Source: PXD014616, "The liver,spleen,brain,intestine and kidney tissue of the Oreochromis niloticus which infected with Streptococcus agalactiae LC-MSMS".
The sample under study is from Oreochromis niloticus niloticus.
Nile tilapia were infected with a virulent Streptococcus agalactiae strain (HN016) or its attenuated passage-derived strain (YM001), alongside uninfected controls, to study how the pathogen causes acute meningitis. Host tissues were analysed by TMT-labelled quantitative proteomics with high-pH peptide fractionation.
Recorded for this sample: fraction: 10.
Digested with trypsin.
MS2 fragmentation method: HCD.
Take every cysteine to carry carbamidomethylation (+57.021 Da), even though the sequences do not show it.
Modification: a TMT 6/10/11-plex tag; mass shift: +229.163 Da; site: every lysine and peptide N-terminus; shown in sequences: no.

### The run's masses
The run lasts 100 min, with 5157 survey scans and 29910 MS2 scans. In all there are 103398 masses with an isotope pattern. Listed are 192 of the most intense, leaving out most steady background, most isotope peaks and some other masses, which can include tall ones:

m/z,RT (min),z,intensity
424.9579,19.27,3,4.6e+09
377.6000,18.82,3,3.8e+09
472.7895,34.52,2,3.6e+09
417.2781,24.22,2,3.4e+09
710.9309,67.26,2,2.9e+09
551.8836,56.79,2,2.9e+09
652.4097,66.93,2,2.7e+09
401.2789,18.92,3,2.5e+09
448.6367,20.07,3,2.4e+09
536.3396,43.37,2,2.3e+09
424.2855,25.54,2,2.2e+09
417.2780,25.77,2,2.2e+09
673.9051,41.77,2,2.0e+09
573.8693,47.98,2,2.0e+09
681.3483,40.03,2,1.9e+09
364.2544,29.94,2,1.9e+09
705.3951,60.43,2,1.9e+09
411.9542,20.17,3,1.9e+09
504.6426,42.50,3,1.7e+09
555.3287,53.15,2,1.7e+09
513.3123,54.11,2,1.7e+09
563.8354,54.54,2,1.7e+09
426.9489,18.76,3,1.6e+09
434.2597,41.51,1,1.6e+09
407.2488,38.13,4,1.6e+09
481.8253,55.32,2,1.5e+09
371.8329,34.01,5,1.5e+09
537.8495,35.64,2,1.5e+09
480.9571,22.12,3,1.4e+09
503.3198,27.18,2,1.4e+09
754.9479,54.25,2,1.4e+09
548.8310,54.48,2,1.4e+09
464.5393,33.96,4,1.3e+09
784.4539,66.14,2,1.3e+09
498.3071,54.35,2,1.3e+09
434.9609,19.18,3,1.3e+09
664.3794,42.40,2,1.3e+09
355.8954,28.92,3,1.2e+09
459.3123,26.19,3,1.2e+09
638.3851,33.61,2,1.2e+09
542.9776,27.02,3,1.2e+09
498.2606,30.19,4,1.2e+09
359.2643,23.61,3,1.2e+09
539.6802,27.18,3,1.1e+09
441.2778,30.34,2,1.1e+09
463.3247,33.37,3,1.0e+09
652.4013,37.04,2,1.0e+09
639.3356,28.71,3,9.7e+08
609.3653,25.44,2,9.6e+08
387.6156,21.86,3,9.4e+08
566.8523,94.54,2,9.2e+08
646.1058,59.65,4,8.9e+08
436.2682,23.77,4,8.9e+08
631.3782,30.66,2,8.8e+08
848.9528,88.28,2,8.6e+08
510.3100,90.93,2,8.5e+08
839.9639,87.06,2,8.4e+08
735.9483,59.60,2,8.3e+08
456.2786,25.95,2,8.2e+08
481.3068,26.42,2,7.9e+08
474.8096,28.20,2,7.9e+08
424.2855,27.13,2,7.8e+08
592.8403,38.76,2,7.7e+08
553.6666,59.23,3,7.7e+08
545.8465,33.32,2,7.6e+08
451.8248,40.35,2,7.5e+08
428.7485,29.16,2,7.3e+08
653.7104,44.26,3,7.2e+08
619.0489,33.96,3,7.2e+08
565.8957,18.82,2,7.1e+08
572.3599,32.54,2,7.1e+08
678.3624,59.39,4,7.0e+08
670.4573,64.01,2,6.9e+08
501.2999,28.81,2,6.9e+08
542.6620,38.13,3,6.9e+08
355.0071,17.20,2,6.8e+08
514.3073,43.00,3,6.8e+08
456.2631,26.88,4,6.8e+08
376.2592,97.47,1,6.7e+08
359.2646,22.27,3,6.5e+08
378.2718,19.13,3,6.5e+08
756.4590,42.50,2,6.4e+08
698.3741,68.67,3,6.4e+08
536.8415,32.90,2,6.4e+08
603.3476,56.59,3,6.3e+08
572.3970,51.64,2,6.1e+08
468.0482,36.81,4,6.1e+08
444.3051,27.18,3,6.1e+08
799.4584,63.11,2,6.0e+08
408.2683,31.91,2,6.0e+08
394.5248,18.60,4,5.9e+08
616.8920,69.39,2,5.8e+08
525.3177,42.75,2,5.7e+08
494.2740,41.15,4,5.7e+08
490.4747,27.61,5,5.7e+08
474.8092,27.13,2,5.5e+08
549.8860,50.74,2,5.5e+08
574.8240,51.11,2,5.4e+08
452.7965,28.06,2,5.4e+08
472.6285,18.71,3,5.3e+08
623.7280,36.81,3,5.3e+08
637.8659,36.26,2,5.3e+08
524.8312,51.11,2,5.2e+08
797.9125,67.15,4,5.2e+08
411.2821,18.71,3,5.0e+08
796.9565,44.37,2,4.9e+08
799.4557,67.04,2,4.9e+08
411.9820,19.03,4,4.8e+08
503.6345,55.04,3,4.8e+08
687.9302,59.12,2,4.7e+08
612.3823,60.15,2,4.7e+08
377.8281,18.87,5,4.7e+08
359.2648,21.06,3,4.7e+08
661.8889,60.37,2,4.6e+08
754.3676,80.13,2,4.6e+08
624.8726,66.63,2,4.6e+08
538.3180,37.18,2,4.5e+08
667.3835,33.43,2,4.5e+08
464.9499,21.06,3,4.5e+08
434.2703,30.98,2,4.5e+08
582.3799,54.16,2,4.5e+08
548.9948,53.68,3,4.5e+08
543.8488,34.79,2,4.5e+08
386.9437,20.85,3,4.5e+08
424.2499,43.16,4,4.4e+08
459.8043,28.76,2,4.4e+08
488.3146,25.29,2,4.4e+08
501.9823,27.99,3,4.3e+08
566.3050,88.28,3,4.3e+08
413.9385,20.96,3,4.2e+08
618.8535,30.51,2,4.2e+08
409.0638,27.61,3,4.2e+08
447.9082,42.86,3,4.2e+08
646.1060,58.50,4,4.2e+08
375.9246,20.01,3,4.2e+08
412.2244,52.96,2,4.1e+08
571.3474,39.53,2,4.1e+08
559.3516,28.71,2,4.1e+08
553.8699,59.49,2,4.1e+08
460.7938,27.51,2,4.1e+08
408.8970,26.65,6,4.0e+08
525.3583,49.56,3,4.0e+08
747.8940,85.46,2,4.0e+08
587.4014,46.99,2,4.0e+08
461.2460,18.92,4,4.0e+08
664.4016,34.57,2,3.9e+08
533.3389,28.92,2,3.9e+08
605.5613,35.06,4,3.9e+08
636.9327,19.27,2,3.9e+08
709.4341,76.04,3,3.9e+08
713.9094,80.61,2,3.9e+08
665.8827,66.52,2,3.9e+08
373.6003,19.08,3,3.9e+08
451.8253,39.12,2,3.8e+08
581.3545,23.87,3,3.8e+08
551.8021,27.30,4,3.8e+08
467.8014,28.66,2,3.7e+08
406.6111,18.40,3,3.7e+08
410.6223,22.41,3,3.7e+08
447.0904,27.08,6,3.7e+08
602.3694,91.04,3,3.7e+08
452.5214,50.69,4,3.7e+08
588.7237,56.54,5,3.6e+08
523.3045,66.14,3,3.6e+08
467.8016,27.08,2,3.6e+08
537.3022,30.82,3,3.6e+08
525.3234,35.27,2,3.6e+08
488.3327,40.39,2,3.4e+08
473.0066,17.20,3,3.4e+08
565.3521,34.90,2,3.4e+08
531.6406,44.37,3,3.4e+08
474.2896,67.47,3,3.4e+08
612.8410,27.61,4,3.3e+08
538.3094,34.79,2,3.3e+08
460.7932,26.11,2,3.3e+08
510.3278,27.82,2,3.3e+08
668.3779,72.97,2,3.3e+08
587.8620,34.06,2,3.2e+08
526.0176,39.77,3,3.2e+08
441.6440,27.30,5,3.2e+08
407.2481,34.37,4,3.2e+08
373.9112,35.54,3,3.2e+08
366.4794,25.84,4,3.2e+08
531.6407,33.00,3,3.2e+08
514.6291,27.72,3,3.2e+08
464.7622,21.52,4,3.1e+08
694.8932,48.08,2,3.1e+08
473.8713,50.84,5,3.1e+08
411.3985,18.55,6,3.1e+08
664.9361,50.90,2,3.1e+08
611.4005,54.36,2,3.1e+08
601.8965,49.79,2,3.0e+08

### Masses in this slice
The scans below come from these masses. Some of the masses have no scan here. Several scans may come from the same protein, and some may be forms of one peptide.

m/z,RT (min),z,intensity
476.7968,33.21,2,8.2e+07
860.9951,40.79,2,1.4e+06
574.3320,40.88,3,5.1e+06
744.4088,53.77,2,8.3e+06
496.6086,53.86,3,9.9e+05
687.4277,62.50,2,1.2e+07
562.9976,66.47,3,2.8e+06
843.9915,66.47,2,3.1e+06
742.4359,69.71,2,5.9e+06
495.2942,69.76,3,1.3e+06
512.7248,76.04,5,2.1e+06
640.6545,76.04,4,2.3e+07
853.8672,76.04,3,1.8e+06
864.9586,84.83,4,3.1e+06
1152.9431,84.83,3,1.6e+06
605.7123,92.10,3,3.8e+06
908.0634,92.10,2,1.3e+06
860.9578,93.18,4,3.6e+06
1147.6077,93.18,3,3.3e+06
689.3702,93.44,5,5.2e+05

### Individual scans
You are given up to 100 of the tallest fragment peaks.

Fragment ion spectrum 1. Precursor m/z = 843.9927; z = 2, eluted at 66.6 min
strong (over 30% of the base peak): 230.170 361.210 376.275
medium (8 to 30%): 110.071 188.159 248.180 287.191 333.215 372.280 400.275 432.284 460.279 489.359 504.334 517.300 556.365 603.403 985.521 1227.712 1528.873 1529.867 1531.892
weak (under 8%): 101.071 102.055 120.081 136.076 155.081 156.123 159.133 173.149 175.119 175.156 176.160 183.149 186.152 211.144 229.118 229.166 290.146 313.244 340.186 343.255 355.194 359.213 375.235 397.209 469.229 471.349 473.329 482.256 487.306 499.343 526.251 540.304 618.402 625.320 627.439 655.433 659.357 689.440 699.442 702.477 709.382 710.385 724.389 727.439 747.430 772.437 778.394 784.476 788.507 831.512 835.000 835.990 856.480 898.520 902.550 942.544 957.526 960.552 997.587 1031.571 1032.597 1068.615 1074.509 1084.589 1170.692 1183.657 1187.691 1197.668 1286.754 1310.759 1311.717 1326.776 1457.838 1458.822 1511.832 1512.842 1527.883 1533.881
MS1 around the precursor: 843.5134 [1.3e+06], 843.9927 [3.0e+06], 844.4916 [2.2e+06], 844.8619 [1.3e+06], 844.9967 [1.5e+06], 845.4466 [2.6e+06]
Peptide: MVGPIEEVVQK
Probability: 99%
Protein: ATP synthase subunit beta (ATP5F1B, A0A669D3C8)
Explained peaks: Q immonium 101.071; E immonium 102.055; whole tag 230.170; a1 333.215; int PIE 340.186; b1 361.210; y1 376.275; int GPIE 397.209; a2 432.284; b2 460.279; int PIEE 469.229; y2-NH3 487.306; y2 504.334; b3 517.300; y3 603.403; a5 699.442; y4 702.477; b5 727.439; y5 831.512; b6 856.480; y6-H2O 942.544; a7 957.526; y6 960.552; b7 985.521; b8 1084.589; y8 1170.692; b9 1183.657; y9 1227.712; b10 1311.717; y10 1326.776

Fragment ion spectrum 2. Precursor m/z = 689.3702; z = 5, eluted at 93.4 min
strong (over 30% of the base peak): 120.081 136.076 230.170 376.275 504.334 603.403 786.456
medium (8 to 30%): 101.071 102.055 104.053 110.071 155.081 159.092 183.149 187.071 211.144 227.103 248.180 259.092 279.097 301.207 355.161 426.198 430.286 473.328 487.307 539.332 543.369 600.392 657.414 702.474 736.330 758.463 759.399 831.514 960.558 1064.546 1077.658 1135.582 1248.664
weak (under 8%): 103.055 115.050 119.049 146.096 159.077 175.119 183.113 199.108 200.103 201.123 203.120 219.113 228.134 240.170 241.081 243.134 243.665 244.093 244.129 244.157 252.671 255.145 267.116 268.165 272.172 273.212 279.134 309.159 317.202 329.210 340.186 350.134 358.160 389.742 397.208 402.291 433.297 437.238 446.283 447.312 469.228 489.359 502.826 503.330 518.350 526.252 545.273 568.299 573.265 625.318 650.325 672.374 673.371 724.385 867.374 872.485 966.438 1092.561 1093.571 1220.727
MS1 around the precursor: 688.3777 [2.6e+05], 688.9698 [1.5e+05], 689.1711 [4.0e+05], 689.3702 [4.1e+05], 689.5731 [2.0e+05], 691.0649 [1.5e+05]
Peptide: SILGGEYDALPEQAFYMVGPIEEVVQK selected as M+2
Probability: 98%
Protein: ATP synthase subunit beta (ATP5F1B, A0A669D3C8)
Explained peaks: Q immonium 101.071; E immonium 102.055; M immonium 104.053; int GG 115.050; F immonium 120.081; Y immonium 136.076; int GP 155.081; int GE-CO 159.077; int LP-CO 183.149; int GE 187.071; int PE-CO 199.108; int QA 200.103; int LP 211.144; int AF 219.113; int PE 227.103; int VQ 228.134; whole tag 230.170; int EE-H2O 241.081; int IE 243.134; int GGE 244.093; y2-NH3^2+ 244.157; y2^2+ 252.671; int EE 259.092; int GPI 268.165; int YD 279.097; b1 317.202; int LPE 340.186; int GEY 350.134; int PEQ 355.161; int EEV 358.160; y1 376.275; int DALP 397.208; a2 402.291; int PEQA 426.198; b2 430.286; int PIEE 469.228; y2-NH3 487.307; y2 504.334; b3 543.369; int PIEEV 568.299; int PEQAF 573.265; b4 600.392; y3 603.403; b5 657.414; y4 702.474; int PEQAFY 736.330; a6 758.463; b6 786.456; y5 831.514; y6 960.558; b8 1064.546; b9 1135.582; b10 1248.664

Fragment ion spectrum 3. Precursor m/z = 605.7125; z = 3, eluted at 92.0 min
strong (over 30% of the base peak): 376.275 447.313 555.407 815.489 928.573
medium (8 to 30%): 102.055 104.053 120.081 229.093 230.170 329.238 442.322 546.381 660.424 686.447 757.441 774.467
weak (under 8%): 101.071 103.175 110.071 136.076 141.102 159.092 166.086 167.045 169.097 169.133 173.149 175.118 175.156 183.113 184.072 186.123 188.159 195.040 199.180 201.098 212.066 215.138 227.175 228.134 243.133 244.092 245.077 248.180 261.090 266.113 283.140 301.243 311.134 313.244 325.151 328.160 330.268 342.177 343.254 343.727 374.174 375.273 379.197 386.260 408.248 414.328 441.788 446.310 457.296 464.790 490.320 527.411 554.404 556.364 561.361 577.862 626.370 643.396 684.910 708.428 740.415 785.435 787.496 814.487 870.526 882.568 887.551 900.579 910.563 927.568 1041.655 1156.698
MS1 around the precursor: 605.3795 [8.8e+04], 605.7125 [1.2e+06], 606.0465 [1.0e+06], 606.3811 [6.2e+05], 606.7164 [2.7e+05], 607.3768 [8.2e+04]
Peptide: VLIMELINNVAK
Probability: 99%
Protein: ATP synthase subunit beta (ATP5F1B, A0A669D3C8)
Explained peaks: E immonium 102.055; M immonium 104.053; int LI-CO 199.180; int NN-CO 201.098; int EL-CO 215.138; int LI 227.175; int IN 228.134; int NN 229.093; whole tag 230.170; int EL 243.133; int ME 261.090; a1 301.243; int NNV 328.160; b1 329.238; int INN 342.177; int IME 374.174; y1 376.275; a2 414.328; b2 442.322; y2 447.313; a3 527.411; y3 546.381; b3 555.407; y4-NH3 643.396; y4 660.424; b4 686.447; y5-NH3 757.441; y5 774.467; a5 787.496; b5 815.489; y6-NH3 870.526; y6 887.551; a6 900.579; b6-H2O 910.563; b6 928.573; b7 1041.655

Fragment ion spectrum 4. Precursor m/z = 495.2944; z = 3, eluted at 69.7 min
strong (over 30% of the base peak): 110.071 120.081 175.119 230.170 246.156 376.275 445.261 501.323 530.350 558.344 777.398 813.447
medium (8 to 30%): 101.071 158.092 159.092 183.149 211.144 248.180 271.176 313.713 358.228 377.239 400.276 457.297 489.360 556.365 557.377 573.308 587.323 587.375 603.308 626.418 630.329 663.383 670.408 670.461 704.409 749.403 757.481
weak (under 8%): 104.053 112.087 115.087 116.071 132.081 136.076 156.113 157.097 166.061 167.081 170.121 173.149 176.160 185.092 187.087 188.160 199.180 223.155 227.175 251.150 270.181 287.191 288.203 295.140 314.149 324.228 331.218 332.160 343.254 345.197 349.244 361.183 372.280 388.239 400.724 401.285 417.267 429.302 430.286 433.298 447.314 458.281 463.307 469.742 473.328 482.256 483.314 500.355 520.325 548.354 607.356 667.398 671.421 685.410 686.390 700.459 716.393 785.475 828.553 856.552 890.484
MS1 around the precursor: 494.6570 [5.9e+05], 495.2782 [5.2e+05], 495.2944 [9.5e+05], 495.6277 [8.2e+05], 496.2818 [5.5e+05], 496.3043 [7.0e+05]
Peptide: TNIIPIIEDAR
Probability: 99%
Protein: rRNA 2'-O-methyltransferase fibrillarin (FBLL1, I3JMN4)
Explained peaks: R-NH3 immonium 112.087; y1-NH3 158.092; y1 175.119; whole tag 230.170; y2 246.156; int IIP 324.228; b1 331.218; y3 361.183; a2 417.267; b2 445.261; a3 530.350; b3 558.344; y5 603.308; y6 716.393; y7 813.447
Another precursor seems to contribute: FPILGVHLK, 3+, precursor 494.66. Ions: y1 376.275; y2 489.360; b3 587.375; y3 626.418; b4 700.459; b5 757.481; b6 856.552

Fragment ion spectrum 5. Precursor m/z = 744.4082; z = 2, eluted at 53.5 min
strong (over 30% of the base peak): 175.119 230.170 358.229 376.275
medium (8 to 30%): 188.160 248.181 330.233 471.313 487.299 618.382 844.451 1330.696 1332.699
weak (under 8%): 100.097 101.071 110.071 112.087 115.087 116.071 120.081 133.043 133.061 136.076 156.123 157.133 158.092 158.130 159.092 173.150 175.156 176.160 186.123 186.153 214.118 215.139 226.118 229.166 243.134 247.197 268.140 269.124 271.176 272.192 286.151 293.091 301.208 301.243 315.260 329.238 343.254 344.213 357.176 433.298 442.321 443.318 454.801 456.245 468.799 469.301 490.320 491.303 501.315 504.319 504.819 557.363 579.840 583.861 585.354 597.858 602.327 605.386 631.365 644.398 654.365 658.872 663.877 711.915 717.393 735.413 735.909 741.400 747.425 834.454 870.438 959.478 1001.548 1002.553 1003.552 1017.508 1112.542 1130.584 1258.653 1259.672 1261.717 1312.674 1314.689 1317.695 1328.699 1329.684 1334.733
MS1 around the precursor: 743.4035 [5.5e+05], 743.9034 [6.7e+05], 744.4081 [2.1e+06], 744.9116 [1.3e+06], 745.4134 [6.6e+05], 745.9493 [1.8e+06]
Peptide: QIFESYDK
Probability: 99%
Protein: Plastin-3 (PLS3, A0A669DFM8)
Explained peaks: Q immonium 101.071; F immonium 120.081; Y immonium 136.076; whole tag 230.170; a1 330.233; b1 358.229; y1 376.275; a2 443.318; b2 471.313; y2 491.303; b3 618.382; y3 654.365; y4 741.400; b4 747.425; b5 834.454; y5 870.438; y6 1017.508; b7 1112.542; y7 1130.584

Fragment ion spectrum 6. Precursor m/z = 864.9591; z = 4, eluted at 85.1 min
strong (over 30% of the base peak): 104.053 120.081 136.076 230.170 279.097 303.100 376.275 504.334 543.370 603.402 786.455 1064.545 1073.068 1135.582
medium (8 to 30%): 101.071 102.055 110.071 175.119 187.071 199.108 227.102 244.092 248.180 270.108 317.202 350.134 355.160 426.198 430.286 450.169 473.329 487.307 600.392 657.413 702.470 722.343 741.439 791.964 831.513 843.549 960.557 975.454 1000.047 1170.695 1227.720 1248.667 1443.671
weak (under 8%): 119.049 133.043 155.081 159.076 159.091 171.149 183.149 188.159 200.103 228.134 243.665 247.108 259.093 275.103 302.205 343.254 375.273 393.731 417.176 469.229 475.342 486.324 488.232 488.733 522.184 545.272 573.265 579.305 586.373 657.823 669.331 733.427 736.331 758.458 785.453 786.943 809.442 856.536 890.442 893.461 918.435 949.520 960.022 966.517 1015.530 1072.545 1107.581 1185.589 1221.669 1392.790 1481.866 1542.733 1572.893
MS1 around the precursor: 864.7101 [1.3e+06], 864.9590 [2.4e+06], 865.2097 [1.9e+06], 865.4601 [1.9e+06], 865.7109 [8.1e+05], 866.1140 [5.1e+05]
Relative to scan 1, this peptide measures about 1769.84 Da heavier. The peaks in common include that scan's y1, y2, y3, y4, y5, y6, y8 and y9.
Peptide: SILGGEYDALPEQAFYM[+15.9949]VGPIEEVVQK
Probability: 99%
Protein: ATP synthase subunit beta (ATP5F1B, A0A669D3C8)
Explained peaks: Q immonium 101.071; E immonium 102.055; M immonium 104.053; F immonium 120.081; Y immonium 136.076; int GP 155.081; int GE-CO 159.076; int GE 187.071; int PE-CO 199.108; int QA 200.103; int PE 227.102; int VQ 228.134; whole tag 230.170; int GGE 244.092; int EE 259.093; int YD 279.097; y3^2+ 302.205; b1 317.202; int GEY 350.134; int PEQ 355.160; y1 376.275; int PEQA 426.198; b2 430.286; int PIEE 469.229; y2-H2O 486.324; y2-NH3 487.307; y2 504.334; b3 543.370; int PEQAF 573.265; y3-NH3 586.373; b4 600.392; y3 603.402; b5 657.413; y4 702.470; int PEQAFY 736.331; a6 758.458; b6 786.455; y5 831.513; b7 949.520; y6 960.557; b8 1064.545; a9 1107.581; b9 1135.582; y8 1170.695; y9 1227.720; b10 1248.667

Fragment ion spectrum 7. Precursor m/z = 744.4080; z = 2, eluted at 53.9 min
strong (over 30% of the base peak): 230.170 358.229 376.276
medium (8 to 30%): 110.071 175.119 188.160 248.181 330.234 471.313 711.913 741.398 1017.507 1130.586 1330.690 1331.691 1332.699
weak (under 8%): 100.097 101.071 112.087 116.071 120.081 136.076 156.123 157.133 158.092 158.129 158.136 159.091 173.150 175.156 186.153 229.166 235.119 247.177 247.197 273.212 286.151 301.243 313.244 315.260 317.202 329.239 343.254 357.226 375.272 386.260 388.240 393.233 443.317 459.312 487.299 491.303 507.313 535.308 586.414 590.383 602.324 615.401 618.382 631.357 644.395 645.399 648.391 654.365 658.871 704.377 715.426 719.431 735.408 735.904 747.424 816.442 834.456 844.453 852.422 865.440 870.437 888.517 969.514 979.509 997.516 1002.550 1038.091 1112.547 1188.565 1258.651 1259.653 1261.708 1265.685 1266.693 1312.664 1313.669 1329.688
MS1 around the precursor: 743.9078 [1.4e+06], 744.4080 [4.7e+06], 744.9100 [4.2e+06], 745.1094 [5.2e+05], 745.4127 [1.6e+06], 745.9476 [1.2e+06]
The same precursor as scan 5 and at about the same time. Shared peaks include that scan's b7, y1, y2, y3, y4, y5, y6 and y7.
Peptide: QIFESYDK
Probability: 99%
Protein: Plastin-3 (PLS3, A0A669DFM8)
Explained peaks: Q immonium 101.071; F immonium 120.081; Y immonium 136.076; whole tag 230.170; a1 330.234; b1 358.229; y1 376.276; a2 443.317; b2 471.313; y2 491.303; a3 590.383; b3 618.382; y3 654.365; a4 719.431; precursor-H2O^2+ 735.408; precursor-NH3^2+ 735.904; y4 741.398; b4 747.424; b5-H2O 816.442; b5 834.456; y5-H2O 852.422; y5 870.437; b6-H2O 979.509; b6 997.516; y6 1017.507; b7 1112.547; y7 1130.586

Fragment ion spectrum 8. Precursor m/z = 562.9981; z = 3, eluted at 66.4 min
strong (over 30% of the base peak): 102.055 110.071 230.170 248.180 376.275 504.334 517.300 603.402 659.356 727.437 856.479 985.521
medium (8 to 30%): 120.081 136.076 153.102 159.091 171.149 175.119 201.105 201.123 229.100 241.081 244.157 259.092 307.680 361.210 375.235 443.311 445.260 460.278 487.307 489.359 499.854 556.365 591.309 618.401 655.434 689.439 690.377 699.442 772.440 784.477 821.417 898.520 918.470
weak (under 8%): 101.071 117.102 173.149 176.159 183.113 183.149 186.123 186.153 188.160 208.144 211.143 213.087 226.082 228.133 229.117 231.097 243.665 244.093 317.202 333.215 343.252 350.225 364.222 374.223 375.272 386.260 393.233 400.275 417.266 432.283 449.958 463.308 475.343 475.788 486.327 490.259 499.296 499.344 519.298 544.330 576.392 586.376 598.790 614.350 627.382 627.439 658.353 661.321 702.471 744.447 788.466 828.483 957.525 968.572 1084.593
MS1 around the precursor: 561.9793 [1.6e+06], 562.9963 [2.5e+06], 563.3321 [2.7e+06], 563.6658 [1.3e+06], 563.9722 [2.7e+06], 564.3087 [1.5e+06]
The same neutral mass as scan 1, at another charge and at about the same time. Shared peaks include scan 1's b5, b6, b7, b8, y1, y2, y3 and y4.
Peptide: MVGPIEEVVQK
Probability: 99%
Protein: ATP synthase subunit beta (ATP5F1B, A0A669D3C8)
Explained peaks: Q immonium 101.071; E immonium 102.055; whole tag 230.170; y2-NH3^2+ 244.157; a1 333.215; b1 361.210; y1 376.275; a2 432.283; b2 460.278; y2-H2O 486.327; y2-NH3 487.307; y2 504.334; b3 517.300; y3-NH3 586.376; y3 603.402; b4 614.350; a5 699.442; y4 702.471; b5 727.437; a6 828.483; b6 856.479; a7 957.525; b7 985.521; b8 1084.593

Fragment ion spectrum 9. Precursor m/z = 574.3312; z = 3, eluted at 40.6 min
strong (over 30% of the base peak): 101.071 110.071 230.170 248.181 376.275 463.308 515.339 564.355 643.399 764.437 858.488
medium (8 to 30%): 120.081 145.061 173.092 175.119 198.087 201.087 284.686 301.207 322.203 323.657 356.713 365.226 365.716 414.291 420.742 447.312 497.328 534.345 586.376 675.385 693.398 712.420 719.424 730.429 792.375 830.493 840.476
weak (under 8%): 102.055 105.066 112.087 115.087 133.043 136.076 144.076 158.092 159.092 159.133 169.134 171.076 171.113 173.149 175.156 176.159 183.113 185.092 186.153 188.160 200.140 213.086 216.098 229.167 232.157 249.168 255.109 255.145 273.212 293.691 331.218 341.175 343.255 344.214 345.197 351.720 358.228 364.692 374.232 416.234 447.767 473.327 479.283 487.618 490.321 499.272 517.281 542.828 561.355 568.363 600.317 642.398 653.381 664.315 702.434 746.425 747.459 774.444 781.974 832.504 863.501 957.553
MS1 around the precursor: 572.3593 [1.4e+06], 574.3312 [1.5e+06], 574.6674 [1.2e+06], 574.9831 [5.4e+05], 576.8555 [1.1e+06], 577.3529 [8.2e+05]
Peptide: ALTAGSQVAETSK
Probability: 99%
Protein: NADH dehydrogenase [ubiquinone] 1 alpha subcomplex subunit 7 (NDUFA7, A0A669C8Z9)
Explained peaks: Q immonium 101.071; E immonium 102.055; int GS 145.061; int VA 171.113; int TA 173.092; int SQ-H2O 198.087; int AE 201.087; int SQ 216.098; whole tag 230.170; y2^2+ 232.157; a1 273.212; b1 301.207; y1 376.275; b2 414.291; y2 463.308; b3-H2O 497.328; b3 515.339; y3 564.355; b4-H2O 568.363; b4 586.376; b5 643.399; y4-H2O 675.385; y4 693.398; a6 702.434; b6-H2O 712.420; b6 730.429; y5-H2O 746.425; y5 764.437; a7 830.493; b7-H2O 840.476; b7 858.488; y6 863.501; b8 957.553

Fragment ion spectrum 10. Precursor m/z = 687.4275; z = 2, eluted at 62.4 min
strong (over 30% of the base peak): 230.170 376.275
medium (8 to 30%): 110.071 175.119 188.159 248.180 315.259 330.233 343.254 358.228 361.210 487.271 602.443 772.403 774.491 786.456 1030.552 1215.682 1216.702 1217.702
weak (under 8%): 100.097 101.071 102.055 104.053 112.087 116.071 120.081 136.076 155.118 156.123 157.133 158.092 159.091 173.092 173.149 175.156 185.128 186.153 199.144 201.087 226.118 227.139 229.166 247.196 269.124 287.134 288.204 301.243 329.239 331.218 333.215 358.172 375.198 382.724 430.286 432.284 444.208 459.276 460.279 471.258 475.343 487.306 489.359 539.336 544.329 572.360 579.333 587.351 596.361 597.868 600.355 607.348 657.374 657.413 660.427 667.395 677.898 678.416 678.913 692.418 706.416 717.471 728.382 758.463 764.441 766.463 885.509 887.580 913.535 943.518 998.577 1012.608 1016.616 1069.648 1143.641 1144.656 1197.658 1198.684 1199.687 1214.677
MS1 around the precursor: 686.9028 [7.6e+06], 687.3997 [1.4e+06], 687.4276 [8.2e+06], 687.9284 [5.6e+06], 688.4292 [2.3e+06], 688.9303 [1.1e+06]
Peptide: QELGDLLK
Probability: 99%
Protein: Plastin-3 (PLS3, A0A669DFM8)
Explained peaks: Q immonium 101.071; E immonium 102.055; whole tag 230.170; a1 330.233; b1 358.228; y1 376.275; a2 459.276; b2 487.271; y2 489.359; a3 572.360; b3 600.355; y3 602.443; b4 657.374; precursor-H2O^2+ 678.416; precursor-NH3^2+ 678.913; y4 717.471; b5 772.403; y5 774.491; y6 887.580; b7 998.577; y7 1016.616

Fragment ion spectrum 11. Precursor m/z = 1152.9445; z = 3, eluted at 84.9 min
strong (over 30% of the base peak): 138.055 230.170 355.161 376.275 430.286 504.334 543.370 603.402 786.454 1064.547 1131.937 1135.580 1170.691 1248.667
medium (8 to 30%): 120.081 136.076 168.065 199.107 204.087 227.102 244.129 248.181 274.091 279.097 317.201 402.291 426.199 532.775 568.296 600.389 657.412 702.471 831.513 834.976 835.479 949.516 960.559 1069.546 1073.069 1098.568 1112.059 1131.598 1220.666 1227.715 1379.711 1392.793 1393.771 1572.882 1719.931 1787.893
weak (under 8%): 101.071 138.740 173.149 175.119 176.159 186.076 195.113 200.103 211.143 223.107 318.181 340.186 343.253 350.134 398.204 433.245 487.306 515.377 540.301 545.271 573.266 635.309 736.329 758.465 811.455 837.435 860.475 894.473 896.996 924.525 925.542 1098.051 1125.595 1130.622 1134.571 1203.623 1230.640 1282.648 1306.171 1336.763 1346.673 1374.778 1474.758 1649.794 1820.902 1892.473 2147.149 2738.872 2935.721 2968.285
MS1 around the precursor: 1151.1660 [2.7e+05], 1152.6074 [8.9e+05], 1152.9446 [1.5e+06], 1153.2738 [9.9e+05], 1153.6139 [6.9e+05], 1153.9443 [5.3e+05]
Same neutral mass as scan 6, at another charge and at about the same time. Recurring here: that scan's y1, y2, y3, y4, y5, y6, y8 and y9.
Peptide: SILGGEYDALPEQAFYM[+15.9949]VGPIEEVVQK
Probability: 99%
Protein: ATP synthase subunit beta (ATP5F1B, A0A669D3C8)
Explained peaks: Q immonium 101.071; F immonium 120.081; Y immonium 136.076; int PE-CO 199.107; int QA 200.103; int LP 211.143; int PE 227.102; whole tag 230.170; int YD 279.097; b1 317.201; int LPE 340.186; int GEY 350.134; int PEQ 355.161; y1 376.275; a2 402.291; int PEQA 426.199; b2 430.286; y2-NH3 487.306; y2 504.334; a3 515.377; b3 543.370; int PIEEV 568.296; int PEQAF 573.266; b4 600.389; y3 603.402; b5 657.412; y4 702.471; int PEQAFY 736.329; a6 758.465; b6 786.454; y5 831.513; b7 949.516; y6 960.559; b8 1064.547; precursor-CH4SO^3+ 1131.598; precursor-CH4SO^3+ iso1 1131.937; b9 1135.580; y8 1170.691; a10 1220.666; y9 1227.715; b10 1248.667; b12 1474.758; y12-CH4SO 1572.882

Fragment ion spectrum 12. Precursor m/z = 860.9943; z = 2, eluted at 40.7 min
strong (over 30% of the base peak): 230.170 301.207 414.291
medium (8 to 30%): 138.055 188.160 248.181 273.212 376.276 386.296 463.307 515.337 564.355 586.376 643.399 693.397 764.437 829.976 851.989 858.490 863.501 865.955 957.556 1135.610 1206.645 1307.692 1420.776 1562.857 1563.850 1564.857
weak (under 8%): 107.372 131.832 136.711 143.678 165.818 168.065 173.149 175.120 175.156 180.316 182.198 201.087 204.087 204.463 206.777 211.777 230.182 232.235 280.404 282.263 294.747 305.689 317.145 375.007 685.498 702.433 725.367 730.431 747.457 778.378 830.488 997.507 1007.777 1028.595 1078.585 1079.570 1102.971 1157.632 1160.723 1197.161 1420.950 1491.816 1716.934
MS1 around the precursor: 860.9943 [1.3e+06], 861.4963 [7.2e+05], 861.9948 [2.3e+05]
The same neutral mass as scan 9, at another charge and at about the same time. The peaks in common include scan 9's b7, b8, y1, y2, y3, y4, y5 and y6.
Peptide: ALTAGSQVAETSK
Probability: 99%
Protein: NADH dehydrogenase [ubiquinone] 1 alpha subcomplex subunit 7 (NDUFA7, A0A669C8Z9)
Explained peaks: int AE 201.087; whole tag 230.170; a1 273.212; b1 301.207; int TAGS 317.145; y1 376.276; a2 386.296; b2 414.291; y2 463.307; b3 515.337; y3 564.355; b4 586.376; b5 643.399; y4 693.397; a6 702.433; b6 730.431; y5 764.437; a7 830.488; precursor-H2O^2+ 851.989; b7 858.490; y6 863.501; b8 957.556; b9 1028.595; y8 1078.585; y9 1135.610; b10 1157.632; y10 1206.645; y11 1307.692; y12 1420.776

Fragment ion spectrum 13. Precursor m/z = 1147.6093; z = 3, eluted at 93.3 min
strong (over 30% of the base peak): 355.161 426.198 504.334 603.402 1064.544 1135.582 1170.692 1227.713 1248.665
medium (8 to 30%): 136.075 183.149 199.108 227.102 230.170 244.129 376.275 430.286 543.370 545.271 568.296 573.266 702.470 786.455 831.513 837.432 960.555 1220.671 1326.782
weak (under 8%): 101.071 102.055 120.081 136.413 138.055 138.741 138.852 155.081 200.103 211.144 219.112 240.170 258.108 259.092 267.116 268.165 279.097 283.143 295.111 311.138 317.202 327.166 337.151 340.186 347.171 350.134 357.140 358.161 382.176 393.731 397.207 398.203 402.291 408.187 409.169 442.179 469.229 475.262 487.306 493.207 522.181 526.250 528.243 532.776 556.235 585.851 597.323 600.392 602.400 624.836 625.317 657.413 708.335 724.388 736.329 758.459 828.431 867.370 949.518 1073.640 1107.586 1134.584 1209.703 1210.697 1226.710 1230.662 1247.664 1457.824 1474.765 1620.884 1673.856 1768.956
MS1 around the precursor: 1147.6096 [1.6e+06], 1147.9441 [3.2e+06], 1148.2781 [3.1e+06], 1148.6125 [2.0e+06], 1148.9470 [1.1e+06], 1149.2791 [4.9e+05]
Relative to scan 6, this peptide measures about 16.00 Da lighter. Recurring here: that scan's y1, y2, y3, y4, y5, y6, y8 and y9.
Peptide: SILGGEYDALPEQAFYMVGPIEEVVQK
Probability: 99%
Protein: ATP synthase subunit beta (ATP5F1B, A0A669D3C8)
Explained peaks: Q immonium 101.071; E immonium 102.055; F immonium 120.081; Y immonium 136.075; int GP 155.081; int LP-CO 183.149; int PE-CO 199.108; int QA 200.103; int LP 211.144; int AF 219.112; int PE 227.102; whole tag 230.170; int EQ 258.108; int EE 259.092; int YM-CO 267.116; int GPI 268.165; int YD 279.097; int FY-CO 283.143; int YM 295.111; int FY 311.138; b1 317.202; int PEQ-H2O 337.151; int LPE 340.186; int QAF 347.171; int GEY 350.134; int PEQ 355.161; int EEV 358.161; y1 376.275; int AFY 382.176; int DALP 397.207; a2 402.291; int PEQA 426.198; b2 430.286; int FYM 442.179; int PIEE 469.229; y2-NH3 487.306; y2 504.334; b3 543.370; int PIEEV 568.296; int PEQAF 573.266; y8^2+ 585.851; b4 600.392; y3 603.402; b5 657.413; y4 702.470; int PEQAFY 736.329; a6 758.459; b6 786.455; y5 831.513; b7 949.518; y6 960.555; b8 1064.544; y7 1073.640; a9 1107.586; b9 1135.582; y8 1170.692; y9-H2O 1209.703; y9-NH3 1210.697; a10 1220.671; y9 1227.713; b10-H2O 1230.662; b10 1248.665; y10 1326.782; y11 1457.824; b12 1474.765; y12 1620.884; b14 1673.856

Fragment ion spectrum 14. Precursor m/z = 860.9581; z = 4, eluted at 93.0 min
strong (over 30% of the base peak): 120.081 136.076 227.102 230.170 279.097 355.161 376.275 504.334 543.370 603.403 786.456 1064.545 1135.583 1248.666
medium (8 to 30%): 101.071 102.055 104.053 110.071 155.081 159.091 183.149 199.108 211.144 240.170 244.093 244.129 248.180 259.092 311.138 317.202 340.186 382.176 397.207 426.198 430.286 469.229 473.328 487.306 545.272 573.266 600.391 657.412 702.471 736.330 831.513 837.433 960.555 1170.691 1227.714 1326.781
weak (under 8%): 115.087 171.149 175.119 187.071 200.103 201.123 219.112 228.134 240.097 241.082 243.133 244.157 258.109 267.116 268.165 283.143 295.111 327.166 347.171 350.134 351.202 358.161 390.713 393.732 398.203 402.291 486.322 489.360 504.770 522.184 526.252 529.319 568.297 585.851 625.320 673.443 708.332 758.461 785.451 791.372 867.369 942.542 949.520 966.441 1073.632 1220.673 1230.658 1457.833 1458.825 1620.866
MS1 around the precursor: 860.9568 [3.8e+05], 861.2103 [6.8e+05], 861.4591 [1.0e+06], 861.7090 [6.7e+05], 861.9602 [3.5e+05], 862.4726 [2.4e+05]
The same neutral mass as scan 13, in a different charge state and at about the same time. Shared peaks include that scan's y5, y6, y7, y8, y8^2+, y9, y10 and y11.
Peptide: SILGGEYDALPEQAFYMVGPIEEVVQK
Probability: 99%
Protein: ATP synthase subunit beta (ATP5F1B, A0A669D3C8)
Explained peaks: Q immonium 101.071; E immonium 102.055; M immonium 104.053; F immonium 120.081; Y immonium 136.076; int GP 155.081; int LP-CO 183.149; int GE 187.071; int PE-CO 199.108; int QA 200.103; int LP 211.144; int AF 219.112; int PE 227.102; int VQ 228.134; whole tag 230.170; int EQ-H2O 240.097; int EE-H2O 241.082; int IE 243.133; int GGE 244.093; y2-NH3^2+ 244.157; int EQ 258.109; int EE 259.092; int YM-CO 267.116; int GPI 268.165; int YD 279.097; int FY-CO 283.143; int YM 295.111; int FY 311.138; b1 317.202; int LPE 340.186; int QAF 347.171; int GEY 350.134; int PEQ 355.161; int EEV 358.161; y1 376.275; int AFY 382.176; int DALP 397.207; a2 402.291; int PEQA 426.198; b2 430.286; int PIEE 469.229; y2-H2O 486.322; y2-NH3 487.306; y2 504.334; b3 543.370; int PIEEV 568.297; int PEQAF 573.266; y8^2+ 585.851; b4 600.391; y3 603.403; b5 657.412; y4 702.471; int PEQAFY 736.330; a6 758.461; b6 786.456; y5 831.513; y6-H2O 942.542; b7 949.520; y6 960.555; b8 1064.545; y7 1073.632; b9 1135.583; y8 1170.691; a10 1220.673; y9 1227.714; b10-H2O 1230.658; b10 1248.666; y10 1326.781; y11 1457.833; y11 iso1 1458.825

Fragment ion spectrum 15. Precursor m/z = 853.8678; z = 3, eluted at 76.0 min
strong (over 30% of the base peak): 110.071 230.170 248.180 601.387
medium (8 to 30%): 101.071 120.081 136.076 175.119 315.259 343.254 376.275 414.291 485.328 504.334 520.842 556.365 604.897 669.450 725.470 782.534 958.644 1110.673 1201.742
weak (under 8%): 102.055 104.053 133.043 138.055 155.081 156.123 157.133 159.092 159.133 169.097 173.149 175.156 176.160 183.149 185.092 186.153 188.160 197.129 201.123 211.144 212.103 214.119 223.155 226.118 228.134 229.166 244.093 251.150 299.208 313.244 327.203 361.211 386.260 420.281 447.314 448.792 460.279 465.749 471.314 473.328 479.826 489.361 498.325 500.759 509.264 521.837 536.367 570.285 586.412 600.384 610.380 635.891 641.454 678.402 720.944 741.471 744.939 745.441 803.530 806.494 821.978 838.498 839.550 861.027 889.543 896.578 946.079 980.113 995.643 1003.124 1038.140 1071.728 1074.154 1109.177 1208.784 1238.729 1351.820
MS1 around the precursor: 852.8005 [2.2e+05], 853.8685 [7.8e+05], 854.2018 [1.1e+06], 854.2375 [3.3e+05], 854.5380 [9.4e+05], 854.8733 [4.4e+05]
Peptide: LAAAILGGVDQIHIKPGAK
Probability: 99%
Protein: rRNA 2'-O-methyltransferase fibrillarin (FBLL1, I3JMN4)
Explained peaks: Q immonium 101.071; H immonium 110.071; int PG 155.081; int AAA 214.119; int IH-CO 223.155; int PGA 226.118; int LGG 228.134; whole tag 230.170; int DQ 244.093; int IH 251.150; a1 315.259; int AAAI 327.203; b1 343.254; y1 376.275; b2 414.291; y2 447.314; y5-NH3^2+ 471.314; y5^2+ 479.826; b3 485.328; y3 504.334; y6^2+ 536.367; b4 556.365; y4 601.387; y7^2+ 604.897; a5 641.454; b5 669.450; y9^2+ 725.470; b13^2+ 744.939; b13^2+ iso1 745.441; b6 782.534; b7 839.550; y12^2+ 861.027; y13^2+ 889.543; b8 896.578; y14^2+ 946.079; y5 958.644; b15^2+ 980.113; b9 995.643; y16^2+ 1038.140; y6 1071.728; y18^2+ 1109.177; b10 1110.673; y7 1208.784; b11 1238.729; b12 1351.820

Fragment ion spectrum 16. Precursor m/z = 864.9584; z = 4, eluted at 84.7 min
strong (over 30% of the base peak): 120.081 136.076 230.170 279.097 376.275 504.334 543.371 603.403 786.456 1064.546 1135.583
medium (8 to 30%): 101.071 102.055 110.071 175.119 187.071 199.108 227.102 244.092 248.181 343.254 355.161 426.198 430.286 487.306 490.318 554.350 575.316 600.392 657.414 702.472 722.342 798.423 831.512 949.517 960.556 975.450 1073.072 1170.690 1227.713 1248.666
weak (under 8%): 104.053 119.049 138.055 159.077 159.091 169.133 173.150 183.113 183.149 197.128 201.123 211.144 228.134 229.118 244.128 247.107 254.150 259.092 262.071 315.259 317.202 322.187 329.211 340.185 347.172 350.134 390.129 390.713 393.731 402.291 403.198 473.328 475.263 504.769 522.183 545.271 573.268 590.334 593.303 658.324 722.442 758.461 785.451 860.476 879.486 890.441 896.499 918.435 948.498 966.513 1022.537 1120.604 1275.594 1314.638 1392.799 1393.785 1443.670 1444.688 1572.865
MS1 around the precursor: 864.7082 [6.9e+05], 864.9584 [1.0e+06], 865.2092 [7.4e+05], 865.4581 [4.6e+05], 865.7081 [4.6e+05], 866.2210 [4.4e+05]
The same precursor as scan 6 and at about the same time. Recurring here: scan 6's y1, y2, y3, y4, y5, y6, y8 and y9.
Peptide: SILGGEYDALPEQAFYM[+15.9949]VGPIEEVVQK
Probability: 99%
Protein: ATP synthase subunit beta (ATP5F1B, A0A669D3C8)
Explained peaks: Q immonium 101.071; E immonium 102.055; M immonium 104.053; F immonium 120.081; Y immonium 136.076; int GE-CO 159.077; int LP-CO 183.149; int GE 187.071; int PE-CO 199.108; int EV-CO 201.123; int LP 211.144; int PE 227.102; int VQ 228.134; int EV 229.118; whole tag 230.170; int GGE 244.092; int VGP 254.150; int EE 259.092; int YD 279.097; b1 317.202; int LPE 340.185; int QAF 347.172; int GEY 350.134; int PEQ 355.161; y1 376.275; a2 402.291; int PEQA 426.198; b2 430.286; y2-NH3 487.306; y2 504.334; b3 543.371; int PEQAF 573.268; b4 600.392; y3 603.403; b5 657.414; y4 702.472; a6 758.461; b6 786.456; y5 831.512; b7 949.517; y6 960.556; b8 1064.546; b9 1135.583; y8 1170.690; y9 1227.713; b10 1248.666

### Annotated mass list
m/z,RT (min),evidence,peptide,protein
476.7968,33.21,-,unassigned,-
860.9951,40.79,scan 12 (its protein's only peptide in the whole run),ALTAGSQVAETSK,NDUFA7 (rests on one peptide)
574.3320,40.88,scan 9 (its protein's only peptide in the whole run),ALTAGSQVAETSK,NDUFA7 (rests on one peptide)
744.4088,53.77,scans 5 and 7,QIFESYDK,PLS3
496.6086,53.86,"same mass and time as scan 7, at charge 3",QIFESYDK,PLS3
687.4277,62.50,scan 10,QELGDLLK,PLS3
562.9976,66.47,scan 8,MVGPIEEVVQK,ATP5F1B
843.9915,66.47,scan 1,MVGPIEEVVQK,ATP5F1B
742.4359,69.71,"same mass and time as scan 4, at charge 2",TNIIPIIEDAR,FBLL1
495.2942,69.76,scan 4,TNIIPIIEDAR,FBLL1
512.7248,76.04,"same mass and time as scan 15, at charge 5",LAAAILGGVDQIHIKPGAK,FBLL1
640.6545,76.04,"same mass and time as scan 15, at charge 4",LAAAILGGVDQIHIKPGAK,FBLL1
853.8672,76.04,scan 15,LAAAILGGVDQIHIKPGAK,FBLL1
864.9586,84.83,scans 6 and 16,SILGGEYDALPEQAFYM[+15.9949]VGPIEEVVQK,ATP5F1B
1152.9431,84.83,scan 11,SILGGEYDALPEQAFYM[+15.9949]VGPIEEVVQK,ATP5F1B
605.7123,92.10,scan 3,VLIMELINNVAK,ATP5F1B
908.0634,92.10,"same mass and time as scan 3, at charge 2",VLIMELINNVAK,ATP5F1B
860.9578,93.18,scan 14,SILGGEYDALPEQAFYMVGPIEEVVQK,ATP5F1B
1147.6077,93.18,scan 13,SILGGEYDALPEQAFYMVGPIEEVVQK,ATP5F1B
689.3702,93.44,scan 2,SILGGEYDALPEQAFYMVGPIEEVVQK selected as M+2,ATP5F1B

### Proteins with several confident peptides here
- Scans 1, 2, 3, 6, 8, 11, 13, 14 and 16: 3 peptides of ATP synthase subunit beta (ATP5F1B, A0A669D3C8). These scans cover residues 203-214 and 482-508 of its 550 residues.
- Scans 4 and 15: 2 peptides of rRNA 2'-O-methyltransferase fibrillarin (FBLL1, I3JMN4). These scans cover residues 143-161 and 207-217 of its 320 residues.
- Scans 5, 7 and 10: 2 peptides of Plastin-3 (PLS3, A0A669DFM8). These scans cover residues 15-22 and 31-38 of its 628 residues.